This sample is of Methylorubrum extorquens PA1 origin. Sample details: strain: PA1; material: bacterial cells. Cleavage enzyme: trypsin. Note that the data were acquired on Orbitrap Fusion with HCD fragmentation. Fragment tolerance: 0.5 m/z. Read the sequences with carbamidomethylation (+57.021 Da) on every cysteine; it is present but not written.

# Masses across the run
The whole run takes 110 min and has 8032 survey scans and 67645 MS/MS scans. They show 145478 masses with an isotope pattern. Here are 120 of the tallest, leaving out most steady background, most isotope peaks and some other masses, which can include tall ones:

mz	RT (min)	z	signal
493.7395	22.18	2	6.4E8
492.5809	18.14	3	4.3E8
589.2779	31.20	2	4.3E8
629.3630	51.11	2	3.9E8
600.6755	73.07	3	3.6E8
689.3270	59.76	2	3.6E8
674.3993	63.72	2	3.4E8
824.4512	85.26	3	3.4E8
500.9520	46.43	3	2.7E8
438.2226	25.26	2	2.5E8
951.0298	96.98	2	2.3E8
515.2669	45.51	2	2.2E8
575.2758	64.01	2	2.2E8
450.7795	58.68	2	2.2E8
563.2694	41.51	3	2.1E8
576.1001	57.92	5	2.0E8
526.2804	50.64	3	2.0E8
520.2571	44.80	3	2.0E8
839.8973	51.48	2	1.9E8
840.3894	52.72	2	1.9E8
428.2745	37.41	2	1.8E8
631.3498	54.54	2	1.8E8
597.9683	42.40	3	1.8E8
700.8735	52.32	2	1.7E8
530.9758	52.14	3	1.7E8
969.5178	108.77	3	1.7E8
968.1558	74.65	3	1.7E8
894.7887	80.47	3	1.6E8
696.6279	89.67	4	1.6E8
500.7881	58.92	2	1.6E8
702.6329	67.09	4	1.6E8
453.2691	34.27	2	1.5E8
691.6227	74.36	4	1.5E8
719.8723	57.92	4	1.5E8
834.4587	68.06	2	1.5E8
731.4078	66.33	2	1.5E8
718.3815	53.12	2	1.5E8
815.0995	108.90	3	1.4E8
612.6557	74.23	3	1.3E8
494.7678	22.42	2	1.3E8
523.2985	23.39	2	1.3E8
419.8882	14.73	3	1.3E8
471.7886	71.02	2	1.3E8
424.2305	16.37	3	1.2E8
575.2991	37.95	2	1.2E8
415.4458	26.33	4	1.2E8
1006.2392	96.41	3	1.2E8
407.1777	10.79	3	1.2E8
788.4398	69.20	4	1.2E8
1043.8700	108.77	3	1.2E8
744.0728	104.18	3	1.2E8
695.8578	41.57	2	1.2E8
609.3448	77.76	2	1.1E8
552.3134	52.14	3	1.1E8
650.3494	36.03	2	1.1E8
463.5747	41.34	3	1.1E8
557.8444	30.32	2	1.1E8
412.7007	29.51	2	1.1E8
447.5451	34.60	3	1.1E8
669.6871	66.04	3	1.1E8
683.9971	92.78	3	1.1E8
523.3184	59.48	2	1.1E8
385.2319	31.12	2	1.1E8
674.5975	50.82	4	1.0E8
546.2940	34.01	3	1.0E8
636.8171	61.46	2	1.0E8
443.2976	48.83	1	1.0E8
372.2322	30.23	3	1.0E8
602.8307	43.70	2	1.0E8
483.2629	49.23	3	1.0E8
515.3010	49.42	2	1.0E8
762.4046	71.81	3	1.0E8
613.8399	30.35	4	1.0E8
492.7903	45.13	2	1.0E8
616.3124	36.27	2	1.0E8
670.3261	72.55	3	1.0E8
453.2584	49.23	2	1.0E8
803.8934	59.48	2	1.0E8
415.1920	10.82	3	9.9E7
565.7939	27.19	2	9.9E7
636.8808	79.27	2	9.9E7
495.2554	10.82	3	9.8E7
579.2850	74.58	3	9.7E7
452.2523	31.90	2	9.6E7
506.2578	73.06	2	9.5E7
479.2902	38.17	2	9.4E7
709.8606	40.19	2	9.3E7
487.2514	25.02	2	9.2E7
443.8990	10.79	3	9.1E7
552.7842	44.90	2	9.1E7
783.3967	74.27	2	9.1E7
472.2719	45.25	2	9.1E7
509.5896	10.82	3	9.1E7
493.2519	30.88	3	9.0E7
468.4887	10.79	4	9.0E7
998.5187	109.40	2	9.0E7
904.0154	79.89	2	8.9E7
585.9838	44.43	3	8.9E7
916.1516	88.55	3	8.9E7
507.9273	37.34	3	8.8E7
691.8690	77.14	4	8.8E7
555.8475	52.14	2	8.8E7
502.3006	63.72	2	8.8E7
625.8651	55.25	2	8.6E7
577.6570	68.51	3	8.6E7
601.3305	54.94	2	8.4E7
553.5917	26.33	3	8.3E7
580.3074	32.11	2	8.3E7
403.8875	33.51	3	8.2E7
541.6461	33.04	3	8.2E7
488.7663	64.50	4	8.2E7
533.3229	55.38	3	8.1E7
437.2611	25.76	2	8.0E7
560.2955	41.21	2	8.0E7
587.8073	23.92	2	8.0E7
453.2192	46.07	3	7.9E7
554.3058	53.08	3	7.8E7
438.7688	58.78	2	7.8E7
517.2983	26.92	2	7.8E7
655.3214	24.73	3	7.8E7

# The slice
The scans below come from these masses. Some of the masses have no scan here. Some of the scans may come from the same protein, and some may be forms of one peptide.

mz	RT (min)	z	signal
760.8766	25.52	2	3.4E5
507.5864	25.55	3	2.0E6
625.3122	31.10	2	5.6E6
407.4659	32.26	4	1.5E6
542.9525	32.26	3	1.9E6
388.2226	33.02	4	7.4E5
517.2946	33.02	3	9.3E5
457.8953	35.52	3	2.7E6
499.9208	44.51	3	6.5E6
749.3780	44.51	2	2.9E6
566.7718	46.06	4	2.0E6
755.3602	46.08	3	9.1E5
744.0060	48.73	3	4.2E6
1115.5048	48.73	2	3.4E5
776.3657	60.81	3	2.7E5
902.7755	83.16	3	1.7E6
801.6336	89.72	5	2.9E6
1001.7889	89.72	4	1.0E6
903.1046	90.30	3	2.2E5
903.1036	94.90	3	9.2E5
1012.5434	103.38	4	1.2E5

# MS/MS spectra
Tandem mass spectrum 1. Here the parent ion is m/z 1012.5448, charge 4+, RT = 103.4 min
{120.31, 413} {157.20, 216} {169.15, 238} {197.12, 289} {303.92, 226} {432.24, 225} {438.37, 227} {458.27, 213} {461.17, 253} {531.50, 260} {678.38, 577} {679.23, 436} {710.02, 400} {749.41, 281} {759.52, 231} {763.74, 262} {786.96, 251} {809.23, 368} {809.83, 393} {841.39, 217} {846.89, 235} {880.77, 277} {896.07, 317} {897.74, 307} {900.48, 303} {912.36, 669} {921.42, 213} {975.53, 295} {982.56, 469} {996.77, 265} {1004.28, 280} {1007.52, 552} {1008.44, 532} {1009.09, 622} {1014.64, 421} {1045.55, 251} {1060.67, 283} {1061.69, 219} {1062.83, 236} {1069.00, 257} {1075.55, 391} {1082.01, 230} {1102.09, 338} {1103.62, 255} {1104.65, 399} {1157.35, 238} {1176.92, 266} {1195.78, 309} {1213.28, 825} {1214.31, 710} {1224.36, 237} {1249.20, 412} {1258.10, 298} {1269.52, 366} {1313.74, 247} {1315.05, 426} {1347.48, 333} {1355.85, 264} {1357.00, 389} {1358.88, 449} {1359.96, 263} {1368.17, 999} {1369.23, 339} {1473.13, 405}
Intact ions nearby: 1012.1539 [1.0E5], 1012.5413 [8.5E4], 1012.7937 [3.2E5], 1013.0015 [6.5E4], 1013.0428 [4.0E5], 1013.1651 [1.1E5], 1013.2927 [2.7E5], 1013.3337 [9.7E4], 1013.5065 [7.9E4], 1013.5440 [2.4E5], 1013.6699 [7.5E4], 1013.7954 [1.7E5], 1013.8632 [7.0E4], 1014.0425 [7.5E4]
Labelled peaks: 759.52 is y7, 1355.85 is y12, 678.38 is y12++, 763.74 is y14++, 1213.28 is y22++, 809.23 is y22+++, 1269.52 is y23++, 846.89 is y23+++, 1368.17 is y25++, 912.36 is y25+++, 1473.13 is y27++, 982.56 is y27+++, 157.20 is b1, 303.92 is b2, 432.24 is b4, 531.50 is b5, 1103.62 is b10, 1313.74 is b12, 120.31 is imm. F
Possible identities:
- [Carbamyl]-IFAGVDVTKEPIPVLPTVHYNMGGIPTNFHGEVLTLK | less likely, 35%
- none of these | more likely than not, 65%

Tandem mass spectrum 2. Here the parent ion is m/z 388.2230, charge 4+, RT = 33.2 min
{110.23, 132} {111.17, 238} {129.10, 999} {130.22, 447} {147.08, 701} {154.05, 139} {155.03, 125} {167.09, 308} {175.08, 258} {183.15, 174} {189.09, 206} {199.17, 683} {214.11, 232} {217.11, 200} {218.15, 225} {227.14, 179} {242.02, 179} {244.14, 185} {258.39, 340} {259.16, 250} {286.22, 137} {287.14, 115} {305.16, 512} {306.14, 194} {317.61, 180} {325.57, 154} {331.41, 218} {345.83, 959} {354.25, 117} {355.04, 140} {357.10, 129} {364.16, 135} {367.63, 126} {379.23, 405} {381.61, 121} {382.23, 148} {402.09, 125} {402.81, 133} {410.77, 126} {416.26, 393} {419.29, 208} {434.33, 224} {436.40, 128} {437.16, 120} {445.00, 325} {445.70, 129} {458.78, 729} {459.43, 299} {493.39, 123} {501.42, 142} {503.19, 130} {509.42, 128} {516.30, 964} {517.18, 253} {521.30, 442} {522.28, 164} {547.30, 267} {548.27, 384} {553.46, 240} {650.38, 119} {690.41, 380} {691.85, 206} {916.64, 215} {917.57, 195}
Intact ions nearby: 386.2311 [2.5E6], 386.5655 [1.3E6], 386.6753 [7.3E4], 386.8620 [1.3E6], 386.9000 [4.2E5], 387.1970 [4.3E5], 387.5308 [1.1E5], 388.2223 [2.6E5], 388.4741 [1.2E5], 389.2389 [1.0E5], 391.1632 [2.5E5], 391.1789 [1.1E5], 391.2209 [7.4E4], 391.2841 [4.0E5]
Labelled peaks: 147.08 is y1, 218.15 is y2, 305.16 is y3, 434.33 is y4, 521.30 is y5, 227.14 is b2, 364.16 is b3, 493.39 is b4, 916.64 is b8, 458.78 is b8++, 445.00 is b12+++, 129.10 is y1-H2O, 503.19 is y5-H2O, 199.17 is a2, 416.26 is b11+++ or y4-H2O, 110.23 is imm. H, 522.28 is y5 M+1
Possible identities:
- ILHERLPGISESAK | almost certain, 99%

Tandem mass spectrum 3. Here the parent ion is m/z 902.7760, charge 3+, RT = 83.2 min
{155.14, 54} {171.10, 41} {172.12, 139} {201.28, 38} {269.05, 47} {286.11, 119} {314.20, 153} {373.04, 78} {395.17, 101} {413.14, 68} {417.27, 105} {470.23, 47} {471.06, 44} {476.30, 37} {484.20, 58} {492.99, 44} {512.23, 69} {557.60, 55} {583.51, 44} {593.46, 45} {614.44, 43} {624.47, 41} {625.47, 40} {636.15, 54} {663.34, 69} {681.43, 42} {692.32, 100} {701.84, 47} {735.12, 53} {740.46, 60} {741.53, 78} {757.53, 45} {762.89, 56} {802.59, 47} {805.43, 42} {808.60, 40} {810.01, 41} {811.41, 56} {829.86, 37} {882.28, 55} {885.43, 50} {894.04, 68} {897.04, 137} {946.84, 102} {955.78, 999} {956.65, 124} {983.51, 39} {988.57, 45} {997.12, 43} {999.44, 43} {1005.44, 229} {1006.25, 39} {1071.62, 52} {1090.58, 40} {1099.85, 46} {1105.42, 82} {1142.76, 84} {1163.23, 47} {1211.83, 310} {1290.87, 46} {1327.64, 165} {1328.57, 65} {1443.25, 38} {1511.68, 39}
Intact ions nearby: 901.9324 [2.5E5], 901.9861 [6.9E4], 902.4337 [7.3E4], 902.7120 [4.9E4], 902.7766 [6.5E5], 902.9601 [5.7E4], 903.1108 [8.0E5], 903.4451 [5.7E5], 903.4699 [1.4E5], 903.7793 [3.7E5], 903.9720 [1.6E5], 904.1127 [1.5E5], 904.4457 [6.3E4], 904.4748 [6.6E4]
Labelled peaks: 417.27 is y4, 740.46 is y7, 999.44 is y9, 1327.64 is y13, 1511.68 is y15, 955.78 is y19++, 1005.44 is y20++, 1105.42 is y22++, 172.12 is b2, 286.11 is b3, 155.14 is b2-NH3, 810.01 is b17-H2O++, 470.23 is a5, 946.84 is y19-H2O++ or y19-NH3++, 897.04 is parent-H2O+++, 1328.57 is y13 M+1
Possible identities:
- NGNPDTVVPGLMALGEAACVSVHGANR | highly likely, 90%

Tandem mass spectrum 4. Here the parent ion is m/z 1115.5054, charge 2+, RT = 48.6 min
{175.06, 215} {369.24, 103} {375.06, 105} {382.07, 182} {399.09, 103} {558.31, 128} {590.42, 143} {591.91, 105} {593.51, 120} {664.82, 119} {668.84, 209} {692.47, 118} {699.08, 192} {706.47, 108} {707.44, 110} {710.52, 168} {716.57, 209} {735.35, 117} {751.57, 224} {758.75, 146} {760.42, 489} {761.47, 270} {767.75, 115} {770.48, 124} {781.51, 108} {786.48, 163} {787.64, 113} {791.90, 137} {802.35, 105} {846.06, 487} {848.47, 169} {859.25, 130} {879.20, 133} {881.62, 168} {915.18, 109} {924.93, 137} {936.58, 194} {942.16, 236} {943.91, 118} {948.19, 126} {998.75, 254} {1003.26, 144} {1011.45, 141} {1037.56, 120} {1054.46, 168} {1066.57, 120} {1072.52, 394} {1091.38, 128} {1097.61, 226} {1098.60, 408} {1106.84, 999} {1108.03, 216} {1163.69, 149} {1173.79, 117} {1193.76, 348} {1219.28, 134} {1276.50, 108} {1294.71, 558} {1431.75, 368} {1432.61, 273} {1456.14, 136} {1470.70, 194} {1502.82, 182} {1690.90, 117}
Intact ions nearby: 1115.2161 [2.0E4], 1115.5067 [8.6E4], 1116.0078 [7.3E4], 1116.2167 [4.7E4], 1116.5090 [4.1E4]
Labelled peaks: 175.06 is y1, 760.42 is y7, 1193.76 is y11, 1294.71 is y12, 1431.75 is y13, 716.57 is y13++, 1502.82 is y14, 1690.90 is y16, 846.06 is y16++, 881.62 is y17++, 924.93 is y18++, 998.75 is y19++, 382.07 is b3, 936.58 is b9, 1037.56 is b10, 1470.70 is b14, 369.24 is y3-H2O, 710.52 is b7-H2O, 781.51 is b8-H2O, 1106.84 is parent-H2O++, 761.47 is y7 M+1, 1432.61 is y13 M+1
Possible identities:
- AYFSATSAHTCTGDGNAMVLR | almost certain, 99%

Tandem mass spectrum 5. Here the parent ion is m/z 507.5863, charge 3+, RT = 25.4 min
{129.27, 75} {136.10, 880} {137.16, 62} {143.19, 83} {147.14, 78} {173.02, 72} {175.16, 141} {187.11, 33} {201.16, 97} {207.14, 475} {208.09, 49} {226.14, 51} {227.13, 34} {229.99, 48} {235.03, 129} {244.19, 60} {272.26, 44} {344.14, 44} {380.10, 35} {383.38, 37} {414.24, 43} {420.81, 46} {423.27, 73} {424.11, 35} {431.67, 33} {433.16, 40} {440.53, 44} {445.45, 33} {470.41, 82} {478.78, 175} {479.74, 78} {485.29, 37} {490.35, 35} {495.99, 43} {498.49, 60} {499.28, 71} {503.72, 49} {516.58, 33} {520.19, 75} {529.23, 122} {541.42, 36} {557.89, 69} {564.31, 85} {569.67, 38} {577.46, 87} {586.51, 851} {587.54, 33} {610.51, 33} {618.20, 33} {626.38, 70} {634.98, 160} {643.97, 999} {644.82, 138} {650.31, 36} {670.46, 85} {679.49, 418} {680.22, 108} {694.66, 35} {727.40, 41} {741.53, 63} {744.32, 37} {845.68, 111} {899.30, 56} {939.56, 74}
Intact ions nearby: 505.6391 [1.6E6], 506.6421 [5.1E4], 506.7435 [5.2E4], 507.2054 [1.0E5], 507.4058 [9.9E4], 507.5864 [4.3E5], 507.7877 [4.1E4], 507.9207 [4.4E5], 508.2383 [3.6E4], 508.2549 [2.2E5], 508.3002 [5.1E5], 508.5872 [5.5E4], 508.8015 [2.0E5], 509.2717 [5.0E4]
Labelled peaks: 175.16 is y1, 478.78 is y8++, 557.89 is y10++, 586.51 is y11++, 643.97 is y12++, 679.49 is y13++, 235.03 is b2, 577.46 is y11-H2O++, 634.98 is y12-H2O++, 207.14 is a2, 529.23 is y9++ or b11-H2O++, 670.46 is y13-H2O++ or y5-NH3, 136.10 is imm. Y
Possible identities:
- YADGGTPTAQLRDR | almost certain, 99%

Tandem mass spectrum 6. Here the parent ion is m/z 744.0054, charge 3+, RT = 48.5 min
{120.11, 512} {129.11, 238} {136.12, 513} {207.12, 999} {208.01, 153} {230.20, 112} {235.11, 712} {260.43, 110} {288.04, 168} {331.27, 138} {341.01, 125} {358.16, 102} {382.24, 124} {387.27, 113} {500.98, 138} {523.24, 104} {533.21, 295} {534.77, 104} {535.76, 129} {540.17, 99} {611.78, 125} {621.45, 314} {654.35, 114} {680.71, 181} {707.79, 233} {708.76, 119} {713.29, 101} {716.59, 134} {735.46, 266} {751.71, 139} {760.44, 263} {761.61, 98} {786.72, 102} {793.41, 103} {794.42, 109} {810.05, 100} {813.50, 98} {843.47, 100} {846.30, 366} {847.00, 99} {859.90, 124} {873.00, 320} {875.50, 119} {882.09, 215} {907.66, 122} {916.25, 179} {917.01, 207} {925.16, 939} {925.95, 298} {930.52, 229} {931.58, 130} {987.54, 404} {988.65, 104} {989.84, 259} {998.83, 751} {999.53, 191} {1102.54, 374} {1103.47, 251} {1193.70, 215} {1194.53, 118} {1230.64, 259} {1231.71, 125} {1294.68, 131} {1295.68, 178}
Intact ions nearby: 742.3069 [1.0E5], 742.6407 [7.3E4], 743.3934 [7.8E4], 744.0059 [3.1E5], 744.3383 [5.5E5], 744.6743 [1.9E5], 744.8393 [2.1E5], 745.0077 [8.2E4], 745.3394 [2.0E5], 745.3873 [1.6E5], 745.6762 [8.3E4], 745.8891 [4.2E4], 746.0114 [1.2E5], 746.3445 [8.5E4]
Same neutral mass as scan 4, at another charge and at about the same time. The peaks in common include scan 4's b3, y7, y11, y12, y13++, y16++, y18++ and y19++.
Labelled peaks: 288.04 is y2, 387.27 is y3, 760.44 is y7, 875.50 is y8, 1193.70 is y11, 1294.68 is y12, 716.59 is y13++, 846.30 is y16++, 925.16 is y18++, 998.83 is y19++, 235.11 is b2, 382.24 is b3, 540.17 is b5, 207.12 is a2, 120.11 is imm. F, 136.12 is imm. Y, 761.61 is y7 M+1, 1194.53 is y11 M+1
Possible identities:
- AYFSATSAHTCTGDGNAMVLR | almost certain, 99%

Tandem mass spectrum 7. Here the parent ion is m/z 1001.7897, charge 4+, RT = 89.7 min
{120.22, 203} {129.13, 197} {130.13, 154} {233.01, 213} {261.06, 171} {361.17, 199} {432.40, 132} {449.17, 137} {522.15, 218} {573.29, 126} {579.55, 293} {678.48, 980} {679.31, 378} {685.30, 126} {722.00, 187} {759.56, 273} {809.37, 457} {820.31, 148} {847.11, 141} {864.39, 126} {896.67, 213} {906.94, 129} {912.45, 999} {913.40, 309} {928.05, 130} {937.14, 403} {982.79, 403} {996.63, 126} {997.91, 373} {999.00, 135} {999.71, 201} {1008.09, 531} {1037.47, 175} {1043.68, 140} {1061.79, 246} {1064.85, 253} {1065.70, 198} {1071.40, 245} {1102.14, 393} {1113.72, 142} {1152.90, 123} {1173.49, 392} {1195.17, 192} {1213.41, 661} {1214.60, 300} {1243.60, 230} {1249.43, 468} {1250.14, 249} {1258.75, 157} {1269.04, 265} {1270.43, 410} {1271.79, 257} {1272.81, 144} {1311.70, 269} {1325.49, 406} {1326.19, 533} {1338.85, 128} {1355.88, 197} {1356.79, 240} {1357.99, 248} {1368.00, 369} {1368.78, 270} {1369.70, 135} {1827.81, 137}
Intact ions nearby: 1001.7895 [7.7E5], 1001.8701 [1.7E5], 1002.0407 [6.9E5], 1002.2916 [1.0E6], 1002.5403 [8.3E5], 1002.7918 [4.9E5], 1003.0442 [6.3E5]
Labelled peaks: 361.17 is y3, 573.29 is y5, 759.56 is y7, 896.67 is y8, 449.17 is y8++, 1043.68 is y9, 1258.75 is y11, 1355.88 is y12, 678.48 is y12++, 1064.85 is y19++, 1213.41 is y22++, 809.37 is y22+++, 847.11 is y23+++, 1368.00 is y25++, 912.45 is y25+++, 261.06 is b2, 1269.04 is b24++, 1325.49 is b25++, 129.13 is y1-H2O, 1338.85 is y12-NH3, 579.55 is b11++ or y10++, 120.22 is imm. F
Possible identities:
- IFAGVDVTKEPIPVLPTVHYNMGGIPTNFHGEVLTLK | almost certain, 99%

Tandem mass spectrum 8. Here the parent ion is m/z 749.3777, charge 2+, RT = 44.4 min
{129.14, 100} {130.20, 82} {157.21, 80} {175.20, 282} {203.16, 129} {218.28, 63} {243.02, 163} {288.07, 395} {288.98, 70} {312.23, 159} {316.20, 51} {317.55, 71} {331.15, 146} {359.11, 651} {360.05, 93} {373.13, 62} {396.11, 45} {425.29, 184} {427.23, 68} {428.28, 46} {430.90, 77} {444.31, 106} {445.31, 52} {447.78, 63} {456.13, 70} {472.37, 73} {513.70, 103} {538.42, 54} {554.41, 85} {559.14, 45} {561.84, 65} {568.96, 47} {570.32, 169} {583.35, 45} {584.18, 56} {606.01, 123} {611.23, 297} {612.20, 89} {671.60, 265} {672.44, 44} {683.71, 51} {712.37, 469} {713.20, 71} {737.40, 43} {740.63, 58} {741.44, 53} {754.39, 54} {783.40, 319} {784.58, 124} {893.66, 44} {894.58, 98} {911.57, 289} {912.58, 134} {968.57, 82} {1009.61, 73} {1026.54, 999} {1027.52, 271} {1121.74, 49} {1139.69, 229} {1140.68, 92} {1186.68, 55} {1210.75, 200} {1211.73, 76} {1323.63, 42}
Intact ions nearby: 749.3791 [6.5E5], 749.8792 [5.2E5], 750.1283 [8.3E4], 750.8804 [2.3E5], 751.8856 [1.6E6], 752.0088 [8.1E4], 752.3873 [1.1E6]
Labelled peaks: 175.20 is y1, 312.23 is y2, 425.29 is y3, 554.41 is y4, 611.23 is y5, 712.37 is y6, 783.40 is y7, 911.57 is y8, 1026.54 is y9, 513.70 is y9++, 1139.69 is y10, 1210.75 is y11, 606.01 is y11++, 671.60 is y12++, 157.21 is b2, 288.07 is b3, 359.11 is b4, 472.37 is b5, 1186.68 is b12, 893.66 is y8-H2O, 894.58 is y8-NH3, 1009.61 is y9-NH3, 1121.74 is y10-H2O, 129.14 is a2, 331.15 is a4, 444.31 is a5, 570.32 is y10++ or b6-NH3, 740.63 is parent-H2O++, 360.05 is b4 M+1, 612.20 is y5 M+1, 713.20 is y6 M+1, 784.58 is y7 M+1, 912.58 is y8 M+1, 1027.52 is y9 M+1, 1140.68 is y10 M+1, 1211.73 is y11 M+1
Possible identities:
- GVMAIDQATGEIHR | almost certain, 99%

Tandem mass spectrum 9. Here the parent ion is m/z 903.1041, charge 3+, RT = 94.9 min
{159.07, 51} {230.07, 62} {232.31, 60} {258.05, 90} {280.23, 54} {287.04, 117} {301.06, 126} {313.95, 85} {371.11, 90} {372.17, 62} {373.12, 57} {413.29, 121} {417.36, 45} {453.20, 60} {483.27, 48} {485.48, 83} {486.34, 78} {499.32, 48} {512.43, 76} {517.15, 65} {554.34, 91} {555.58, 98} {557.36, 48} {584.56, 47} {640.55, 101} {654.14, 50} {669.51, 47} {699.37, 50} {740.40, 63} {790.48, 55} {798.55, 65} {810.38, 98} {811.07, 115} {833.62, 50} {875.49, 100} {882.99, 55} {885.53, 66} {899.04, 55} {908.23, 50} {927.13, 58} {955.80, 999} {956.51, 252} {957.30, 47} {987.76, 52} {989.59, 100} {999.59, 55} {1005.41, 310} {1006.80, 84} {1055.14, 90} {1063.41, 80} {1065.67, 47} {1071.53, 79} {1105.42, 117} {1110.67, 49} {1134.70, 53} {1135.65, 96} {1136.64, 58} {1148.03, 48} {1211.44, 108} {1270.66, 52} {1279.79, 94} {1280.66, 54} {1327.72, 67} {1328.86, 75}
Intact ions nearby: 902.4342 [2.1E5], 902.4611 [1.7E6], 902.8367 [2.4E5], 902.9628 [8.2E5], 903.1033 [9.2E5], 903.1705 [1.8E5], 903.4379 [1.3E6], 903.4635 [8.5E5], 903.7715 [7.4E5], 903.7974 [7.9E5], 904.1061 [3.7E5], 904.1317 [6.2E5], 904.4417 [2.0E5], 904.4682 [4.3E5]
Compared with scan 3, the neutral mass is about 0.98 Da heavier. Shared peaks include scan 3's y4, y7, y9, y13, y19++, y20++ and y22++.
Labelled peaks: 417.36 is y4, 554.34 is y5, 740.40 is y7, 371.11 is y7++, 999.59 is y9, 1270.66 is y12, 1327.72 is y13, 955.80 is y19++, 1005.41 is y20++, 1105.42 is y22++, 1211.44 is y24++, 287.04 is b3, 499.32 is b5, 699.37 is b7, 798.55 is b8, 1065.67 is b11, 810.38 is b17-H2O++
Possible identities:
- N[Deamidated]GNPDTVVPGLMALGEAACVSVHGANR | more likely than not, 75%
- NGN[Deamidated]PDTVVPGLMALGEAACVSVHGANR | less likely, 10%

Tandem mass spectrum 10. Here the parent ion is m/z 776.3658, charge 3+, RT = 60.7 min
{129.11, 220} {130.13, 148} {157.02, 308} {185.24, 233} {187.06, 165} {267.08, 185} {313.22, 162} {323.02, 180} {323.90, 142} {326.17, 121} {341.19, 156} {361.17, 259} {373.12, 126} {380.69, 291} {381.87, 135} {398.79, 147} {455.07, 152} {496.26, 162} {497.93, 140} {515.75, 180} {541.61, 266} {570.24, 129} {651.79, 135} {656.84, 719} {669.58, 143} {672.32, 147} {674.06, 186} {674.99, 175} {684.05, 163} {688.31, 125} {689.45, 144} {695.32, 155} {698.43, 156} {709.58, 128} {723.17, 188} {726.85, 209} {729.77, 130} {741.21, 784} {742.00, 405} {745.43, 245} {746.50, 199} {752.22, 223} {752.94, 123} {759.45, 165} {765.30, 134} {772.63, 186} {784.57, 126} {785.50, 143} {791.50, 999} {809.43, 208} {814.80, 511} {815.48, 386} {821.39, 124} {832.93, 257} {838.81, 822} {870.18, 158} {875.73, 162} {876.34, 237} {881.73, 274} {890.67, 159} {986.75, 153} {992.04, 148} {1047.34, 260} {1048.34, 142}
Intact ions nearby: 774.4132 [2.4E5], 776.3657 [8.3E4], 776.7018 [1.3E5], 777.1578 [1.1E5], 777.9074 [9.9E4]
Labelled peaks: 361.17 is y2, 688.31 is y5, 745.43 is y6, 876.34 is y7, 1047.34 is y9, 326.17 is b3, 496.26 is b5, 695.32 is b7, 752.22 is b8, 809.43 is b9, 669.58 is b15++, 157.02 is y1-H2O, 791.50 is b9-H2O or b17++, 1048.34 is y9 M+1
Possible identities:
- SHTVAAQGGISASLGNMGPDDWR | almost certain, 99%

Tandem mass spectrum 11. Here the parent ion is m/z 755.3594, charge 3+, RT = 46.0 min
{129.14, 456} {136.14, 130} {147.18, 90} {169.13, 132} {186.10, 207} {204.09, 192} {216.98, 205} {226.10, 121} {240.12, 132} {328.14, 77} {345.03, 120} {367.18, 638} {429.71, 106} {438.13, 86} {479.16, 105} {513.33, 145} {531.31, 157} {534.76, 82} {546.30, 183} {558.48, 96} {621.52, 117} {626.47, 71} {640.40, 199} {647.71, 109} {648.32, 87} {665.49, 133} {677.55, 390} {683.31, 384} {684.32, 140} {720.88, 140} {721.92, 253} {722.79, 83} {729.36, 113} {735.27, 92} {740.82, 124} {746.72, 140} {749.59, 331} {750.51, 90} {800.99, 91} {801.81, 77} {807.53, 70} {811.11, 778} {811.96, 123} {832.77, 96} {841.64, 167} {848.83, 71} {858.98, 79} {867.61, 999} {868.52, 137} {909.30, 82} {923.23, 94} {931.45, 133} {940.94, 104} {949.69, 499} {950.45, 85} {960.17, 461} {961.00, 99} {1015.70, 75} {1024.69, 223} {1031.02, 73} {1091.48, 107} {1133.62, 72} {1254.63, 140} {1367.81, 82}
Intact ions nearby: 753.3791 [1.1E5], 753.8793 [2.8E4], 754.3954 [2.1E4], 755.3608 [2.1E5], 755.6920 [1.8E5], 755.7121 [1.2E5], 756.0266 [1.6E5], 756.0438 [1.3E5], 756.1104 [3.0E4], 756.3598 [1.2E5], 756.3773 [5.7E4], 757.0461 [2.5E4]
Labelled peaks: 147.18 is y1, 204.09 is y2, 367.18 is y3, 684.32 is y6, 665.49 is y12++, 729.36 is y13++, 811.11 is y14++, 867.61 is y15++, 931.45 is y16++, 621.52 is y16+++, 960.17 is y17++, 640.40 is y17+++, 1024.69 is y18++, 683.31 is y18+++, 721.92 is y19+++, 216.98 is b2, 531.31 is b5, 807.53 is b7, 1091.48 is b9, 546.30 is b9++, 841.64 is b15++, 949.69 is b17++, 1031.02 is b18++, 129.14 is y1-H2O, 186.10 is y2-H2O, 1015.70 is y18-H2O++, 328.14 is b3-H2O, 626.47 is b6-H2O, 749.59 is parent-H2O+++, 136.14 is imm. Y
Possible identities:
- TDEGKIYQRPFGGMTTDYGK | almost certain, 99%

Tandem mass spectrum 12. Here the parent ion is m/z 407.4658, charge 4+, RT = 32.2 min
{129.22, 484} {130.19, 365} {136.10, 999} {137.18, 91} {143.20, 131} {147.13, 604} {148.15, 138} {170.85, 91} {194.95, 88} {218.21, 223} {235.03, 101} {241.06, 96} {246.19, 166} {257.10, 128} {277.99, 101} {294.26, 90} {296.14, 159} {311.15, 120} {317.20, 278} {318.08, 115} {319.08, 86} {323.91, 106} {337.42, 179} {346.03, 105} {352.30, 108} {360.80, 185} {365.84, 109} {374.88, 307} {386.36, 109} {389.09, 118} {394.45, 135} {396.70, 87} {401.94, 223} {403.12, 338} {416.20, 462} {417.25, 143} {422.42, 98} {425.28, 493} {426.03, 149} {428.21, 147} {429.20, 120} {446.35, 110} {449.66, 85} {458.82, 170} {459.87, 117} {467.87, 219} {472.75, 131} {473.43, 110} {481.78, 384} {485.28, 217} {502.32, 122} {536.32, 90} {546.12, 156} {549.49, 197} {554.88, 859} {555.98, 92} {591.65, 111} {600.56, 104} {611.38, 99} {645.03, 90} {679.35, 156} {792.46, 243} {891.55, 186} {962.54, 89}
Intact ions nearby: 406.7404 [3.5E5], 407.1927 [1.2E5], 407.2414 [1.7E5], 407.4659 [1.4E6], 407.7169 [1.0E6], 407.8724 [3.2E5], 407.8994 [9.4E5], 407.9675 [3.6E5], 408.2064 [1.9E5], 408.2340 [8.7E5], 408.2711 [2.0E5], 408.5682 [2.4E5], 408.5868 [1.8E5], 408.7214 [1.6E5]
Labelled peaks: 147.13 is y1, 246.19 is y2, 317.20 is y3, 502.32 is y5, 296.14 is b3, 611.38 is b6, 374.88 is b7++, 425.28 is b8++, 962.54 is b9, 481.78 is b9++, 129.22 is y1-H2O, 485.28 is y5-NH3, 365.84 is b7-H2O++, 416.20 is b8-H2O++, 403.12 is parent-H2O++++, 136.10 is imm. Y
Possible identities:
- TGHAMLHTLYGQAVK | almost certain, 99%

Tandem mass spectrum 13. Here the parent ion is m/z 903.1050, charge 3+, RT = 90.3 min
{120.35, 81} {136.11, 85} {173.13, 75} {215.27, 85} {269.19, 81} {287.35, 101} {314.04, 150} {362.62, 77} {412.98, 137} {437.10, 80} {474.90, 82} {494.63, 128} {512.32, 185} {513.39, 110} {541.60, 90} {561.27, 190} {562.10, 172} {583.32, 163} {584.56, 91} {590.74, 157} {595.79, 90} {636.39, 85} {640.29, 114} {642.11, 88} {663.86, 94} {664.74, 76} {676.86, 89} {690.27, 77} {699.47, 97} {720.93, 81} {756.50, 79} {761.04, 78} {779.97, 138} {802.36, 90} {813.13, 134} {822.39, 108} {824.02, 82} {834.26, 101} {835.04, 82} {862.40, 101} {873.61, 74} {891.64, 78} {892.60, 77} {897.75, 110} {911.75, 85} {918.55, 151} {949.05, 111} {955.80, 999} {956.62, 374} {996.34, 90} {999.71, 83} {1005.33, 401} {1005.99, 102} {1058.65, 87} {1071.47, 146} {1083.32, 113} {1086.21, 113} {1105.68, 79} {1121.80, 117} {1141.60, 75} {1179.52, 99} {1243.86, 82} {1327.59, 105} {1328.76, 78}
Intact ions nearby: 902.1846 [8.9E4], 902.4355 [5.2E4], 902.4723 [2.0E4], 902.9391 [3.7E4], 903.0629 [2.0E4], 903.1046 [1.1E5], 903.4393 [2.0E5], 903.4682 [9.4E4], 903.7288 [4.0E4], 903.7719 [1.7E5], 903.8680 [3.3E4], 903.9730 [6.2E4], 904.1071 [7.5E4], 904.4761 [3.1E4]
Against scan 3, the neutral mass is about 0.99 Da heavier. Shared peaks include that scan's y9, y13, y19++ and y20++.
Labelled peaks: 999.71 is y9, 1141.60 is y11, 1327.59 is y13, 720.93 is y14++, 756.50 is y15++, 955.80 is y19++, 1005.33 is y20++, 173.13 is b2, 699.47 is b7, 1179.52 is b12-NH3, 822.39 is y8-NH3 or y16++, 1328.76 is y13 M+1
Possible identities:
- N[Deamidated]GNPDTVVPGLMALGEAACVSVHGANR | about even, 60%
- NGN[Deamidated]PDTVVPGLMALGEAACVSVHGANR | less likely, 10%
- none of these | less likely, 30%

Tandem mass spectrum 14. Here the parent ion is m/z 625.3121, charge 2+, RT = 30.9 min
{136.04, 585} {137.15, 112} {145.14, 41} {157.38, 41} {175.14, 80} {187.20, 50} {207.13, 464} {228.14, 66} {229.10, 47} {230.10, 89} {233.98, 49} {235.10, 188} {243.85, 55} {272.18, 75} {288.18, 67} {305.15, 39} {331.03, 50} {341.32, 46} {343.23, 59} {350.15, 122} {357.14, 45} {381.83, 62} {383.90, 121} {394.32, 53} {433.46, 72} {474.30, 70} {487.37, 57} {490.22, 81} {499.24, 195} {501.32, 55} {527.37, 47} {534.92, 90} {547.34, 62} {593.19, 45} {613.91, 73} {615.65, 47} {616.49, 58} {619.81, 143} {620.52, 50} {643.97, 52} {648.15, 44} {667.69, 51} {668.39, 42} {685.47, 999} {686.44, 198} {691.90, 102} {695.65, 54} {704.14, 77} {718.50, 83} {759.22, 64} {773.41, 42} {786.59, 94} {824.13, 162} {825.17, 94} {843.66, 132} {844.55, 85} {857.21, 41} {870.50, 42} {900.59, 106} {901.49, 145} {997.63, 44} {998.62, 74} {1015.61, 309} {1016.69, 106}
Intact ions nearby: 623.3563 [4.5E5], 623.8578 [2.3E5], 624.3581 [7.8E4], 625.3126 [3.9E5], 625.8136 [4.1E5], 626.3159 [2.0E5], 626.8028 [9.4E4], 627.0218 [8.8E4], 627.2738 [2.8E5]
Compared with scan 5, this peptide measures about 271.13 Da lighter. The peaks in common include scan 5's b2 and y1. Moved by the same mass, divided by the ion's charge: that scan's y8++ to 343.23 (y6++ here).
Labelled peaks: 175.14 is y1, 288.18 is y2, 487.37 is y4, 685.47 is y6, 343.23 is y6++, 786.59 is y7, 843.66 is y8, 900.59 is y9, 1015.61 is y10, 235.10 is b2, 350.15 is b3, 668.39 is y6-NH3, 997.63 is y10-H2O, 998.62 is y10-NH3, 534.92 is y11-H2O++, 547.34 is b6-H2O, 207.13 is a2, 616.49 is parent-H2O++, 686.44 is y6 M+1, 844.55 is y8 M+1, 1016.69 is y10 M+1
Possible identities:
- YADGGTPTAQLR | almost certain, 99%

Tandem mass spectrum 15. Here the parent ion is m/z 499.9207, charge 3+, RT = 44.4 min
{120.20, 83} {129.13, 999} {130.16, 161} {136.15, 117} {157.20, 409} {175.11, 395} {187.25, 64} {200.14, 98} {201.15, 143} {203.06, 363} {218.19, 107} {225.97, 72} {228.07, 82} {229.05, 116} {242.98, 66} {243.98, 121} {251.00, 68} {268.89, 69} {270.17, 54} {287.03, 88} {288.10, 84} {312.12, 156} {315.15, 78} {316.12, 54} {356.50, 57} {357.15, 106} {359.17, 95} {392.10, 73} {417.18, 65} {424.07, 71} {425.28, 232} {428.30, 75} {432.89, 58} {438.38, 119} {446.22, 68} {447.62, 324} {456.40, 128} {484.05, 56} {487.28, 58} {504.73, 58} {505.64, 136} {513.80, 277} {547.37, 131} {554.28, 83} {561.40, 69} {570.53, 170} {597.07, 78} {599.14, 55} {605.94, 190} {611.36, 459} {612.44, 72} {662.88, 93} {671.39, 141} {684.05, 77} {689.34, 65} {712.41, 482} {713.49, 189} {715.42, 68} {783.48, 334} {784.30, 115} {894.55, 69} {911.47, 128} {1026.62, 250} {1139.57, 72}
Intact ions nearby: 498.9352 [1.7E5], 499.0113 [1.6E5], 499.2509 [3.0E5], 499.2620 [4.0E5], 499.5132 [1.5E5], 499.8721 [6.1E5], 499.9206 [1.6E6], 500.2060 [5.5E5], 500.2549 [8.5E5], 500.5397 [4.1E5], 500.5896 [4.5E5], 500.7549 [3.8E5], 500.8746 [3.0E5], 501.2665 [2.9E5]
The same neutral mass as scan 8, at another charge and at about the same time. The peaks in common include scan 8's y6, y7, y8, y9, y9++, y10, y11++ and y12++.
Labelled peaks: 175.11 is y1, 312.12 is y2, 425.28 is y3, 554.28 is y4, 611.36 is y5, 712.41 is y6, 783.48 is y7, 392.10 is y7++, 911.47 is y8, 456.40 is y8++, 1026.62 is y9, 513.80 is y9++, 1139.57 is y10, 570.53 is y10++, 605.94 is y11++, 671.39 is y12++, 359.17 is b4, 715.42 is b7, 894.55 is y8-NH3, 504.73 is y9-H2O++, 561.40 is y10-H2O++, 270.17 is b3-H2O, 129.13 is a2, 157.20 is b2 or y1-H2O, 612.44 is y5 M+1, 713.49 is y6 M+1, 784.30 is y7 M+1
Possible identities:
- GVMAIDQATGEIHR | almost certain, 99%

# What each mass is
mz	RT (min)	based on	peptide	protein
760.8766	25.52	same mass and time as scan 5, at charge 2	YADGGTPTAQLRDR	Succinate dehydrogenase flavoprotein subunit (A0AAX3WE90)
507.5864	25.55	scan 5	YADGGTPTAQLRDR	Succinate dehydrogenase flavoprotein subunit (A0AAX3WE90)
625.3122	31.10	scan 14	YADGGTPTAQLR	Succinate dehydrogenase flavoprotein subunit (A0AAX3WE90)
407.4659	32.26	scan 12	TGHAMLHTLYGQAVK	Succinate dehydrogenase flavoprotein subunit (A0AAX3WE90)
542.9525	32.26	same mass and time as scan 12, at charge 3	TGHAMLHTLYGQAVK	Succinate dehydrogenase flavoprotein subunit (A0AAX3WE90)
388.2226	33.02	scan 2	ILHERLPGISESAK	Succinate dehydrogenase flavoprotein subunit (A0AAX3WE90)
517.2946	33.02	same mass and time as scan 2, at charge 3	ILHERLPGISESAK	Succinate dehydrogenase flavoprotein subunit (A0AAX3WE90)
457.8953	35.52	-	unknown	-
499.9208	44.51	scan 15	GVMAIDQATGEIHR	Succinate dehydrogenase flavoprotein subunit (A0AAX3WE90)
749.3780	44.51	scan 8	GVMAIDQATGEIHR	Succinate dehydrogenase flavoprotein subunit (A0AAX3WE90)
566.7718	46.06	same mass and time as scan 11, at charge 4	TDEGKIYQRPFGGMTTDYGK	Succinate dehydrogenase flavoprotein subunit (A0AAX3WE90)
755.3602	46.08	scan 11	TDEGKIYQRPFGGMTTDYGK	Succinate dehydrogenase flavoprotein subunit (A0AAX3WE90)
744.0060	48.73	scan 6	AYFSATSAHTCTGDGNAMVLR	Succinate dehydrogenase flavoprotein subunit (A0AAX3WE90)
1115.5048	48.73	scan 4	AYFSATSAHTCTGDGNAMVLR	Succinate dehydrogenase flavoprotein subunit (A0AAX3WE90)
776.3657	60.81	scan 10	SHTVAAQGGISASLGNMGPDDWR	Succinate dehydrogenase flavoprotein subunit (A0AAX3WE90)
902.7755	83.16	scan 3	NGNPDTVVPGLMALGEAACVSVHGANR	Succinate dehydrogenase flavoprotein subunit (A0AAX3WE90)
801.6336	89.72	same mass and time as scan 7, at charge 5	IFAGVDVTKEPIPVLPTVHYNMGGIPTNFHGEVLTLK	Succinate dehydrogenase flavoprotein subunit (A0AAX3WE90)
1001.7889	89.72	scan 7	IFAGVDVTKEPIPVLPTVHYNMGGIPTNFHGEVLTLK	Succinate dehydrogenase flavoprotein subunit (A0AAX3WE90)
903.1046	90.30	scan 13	N[Deamidated]GNPDTVVPGLMALGEAACVSVHGANR (uncertain)	Succinate dehydrogenase flavoprotein subunit (A0AAX3WE90), if the peptide is right
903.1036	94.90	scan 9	N[Deamidated]GNPDTVVPGLMALGEAACVSVHGANR (site uncertain)	Succinate dehydrogenase flavoprotein subunit (A0AAX3WE90)
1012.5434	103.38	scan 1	[Carbamyl]-IFAGVDVTKEPIPVLPTVHYNMGGIPTNFHGEVLTLK (only a guess)	Succinate dehydrogenase flavoprotein subunit (A0AAX3WE90), if the peptide is right

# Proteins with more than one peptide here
- Scans 2, 3, 4, 5, 6, 7, 8, 9, 10, 11, 12, 14 and 15: 10 peptides of Succinate dehydrogenase flavoprotein subunit (KEC54_20315, A0AAX3WE90, Methylorubrum extorquens). These scans cover residues 56-78, 121-140, 153-167, 191-204, 220-240, 333-410 and 460-473 of its 605 residues. Scans 1 and 13 may belong here too.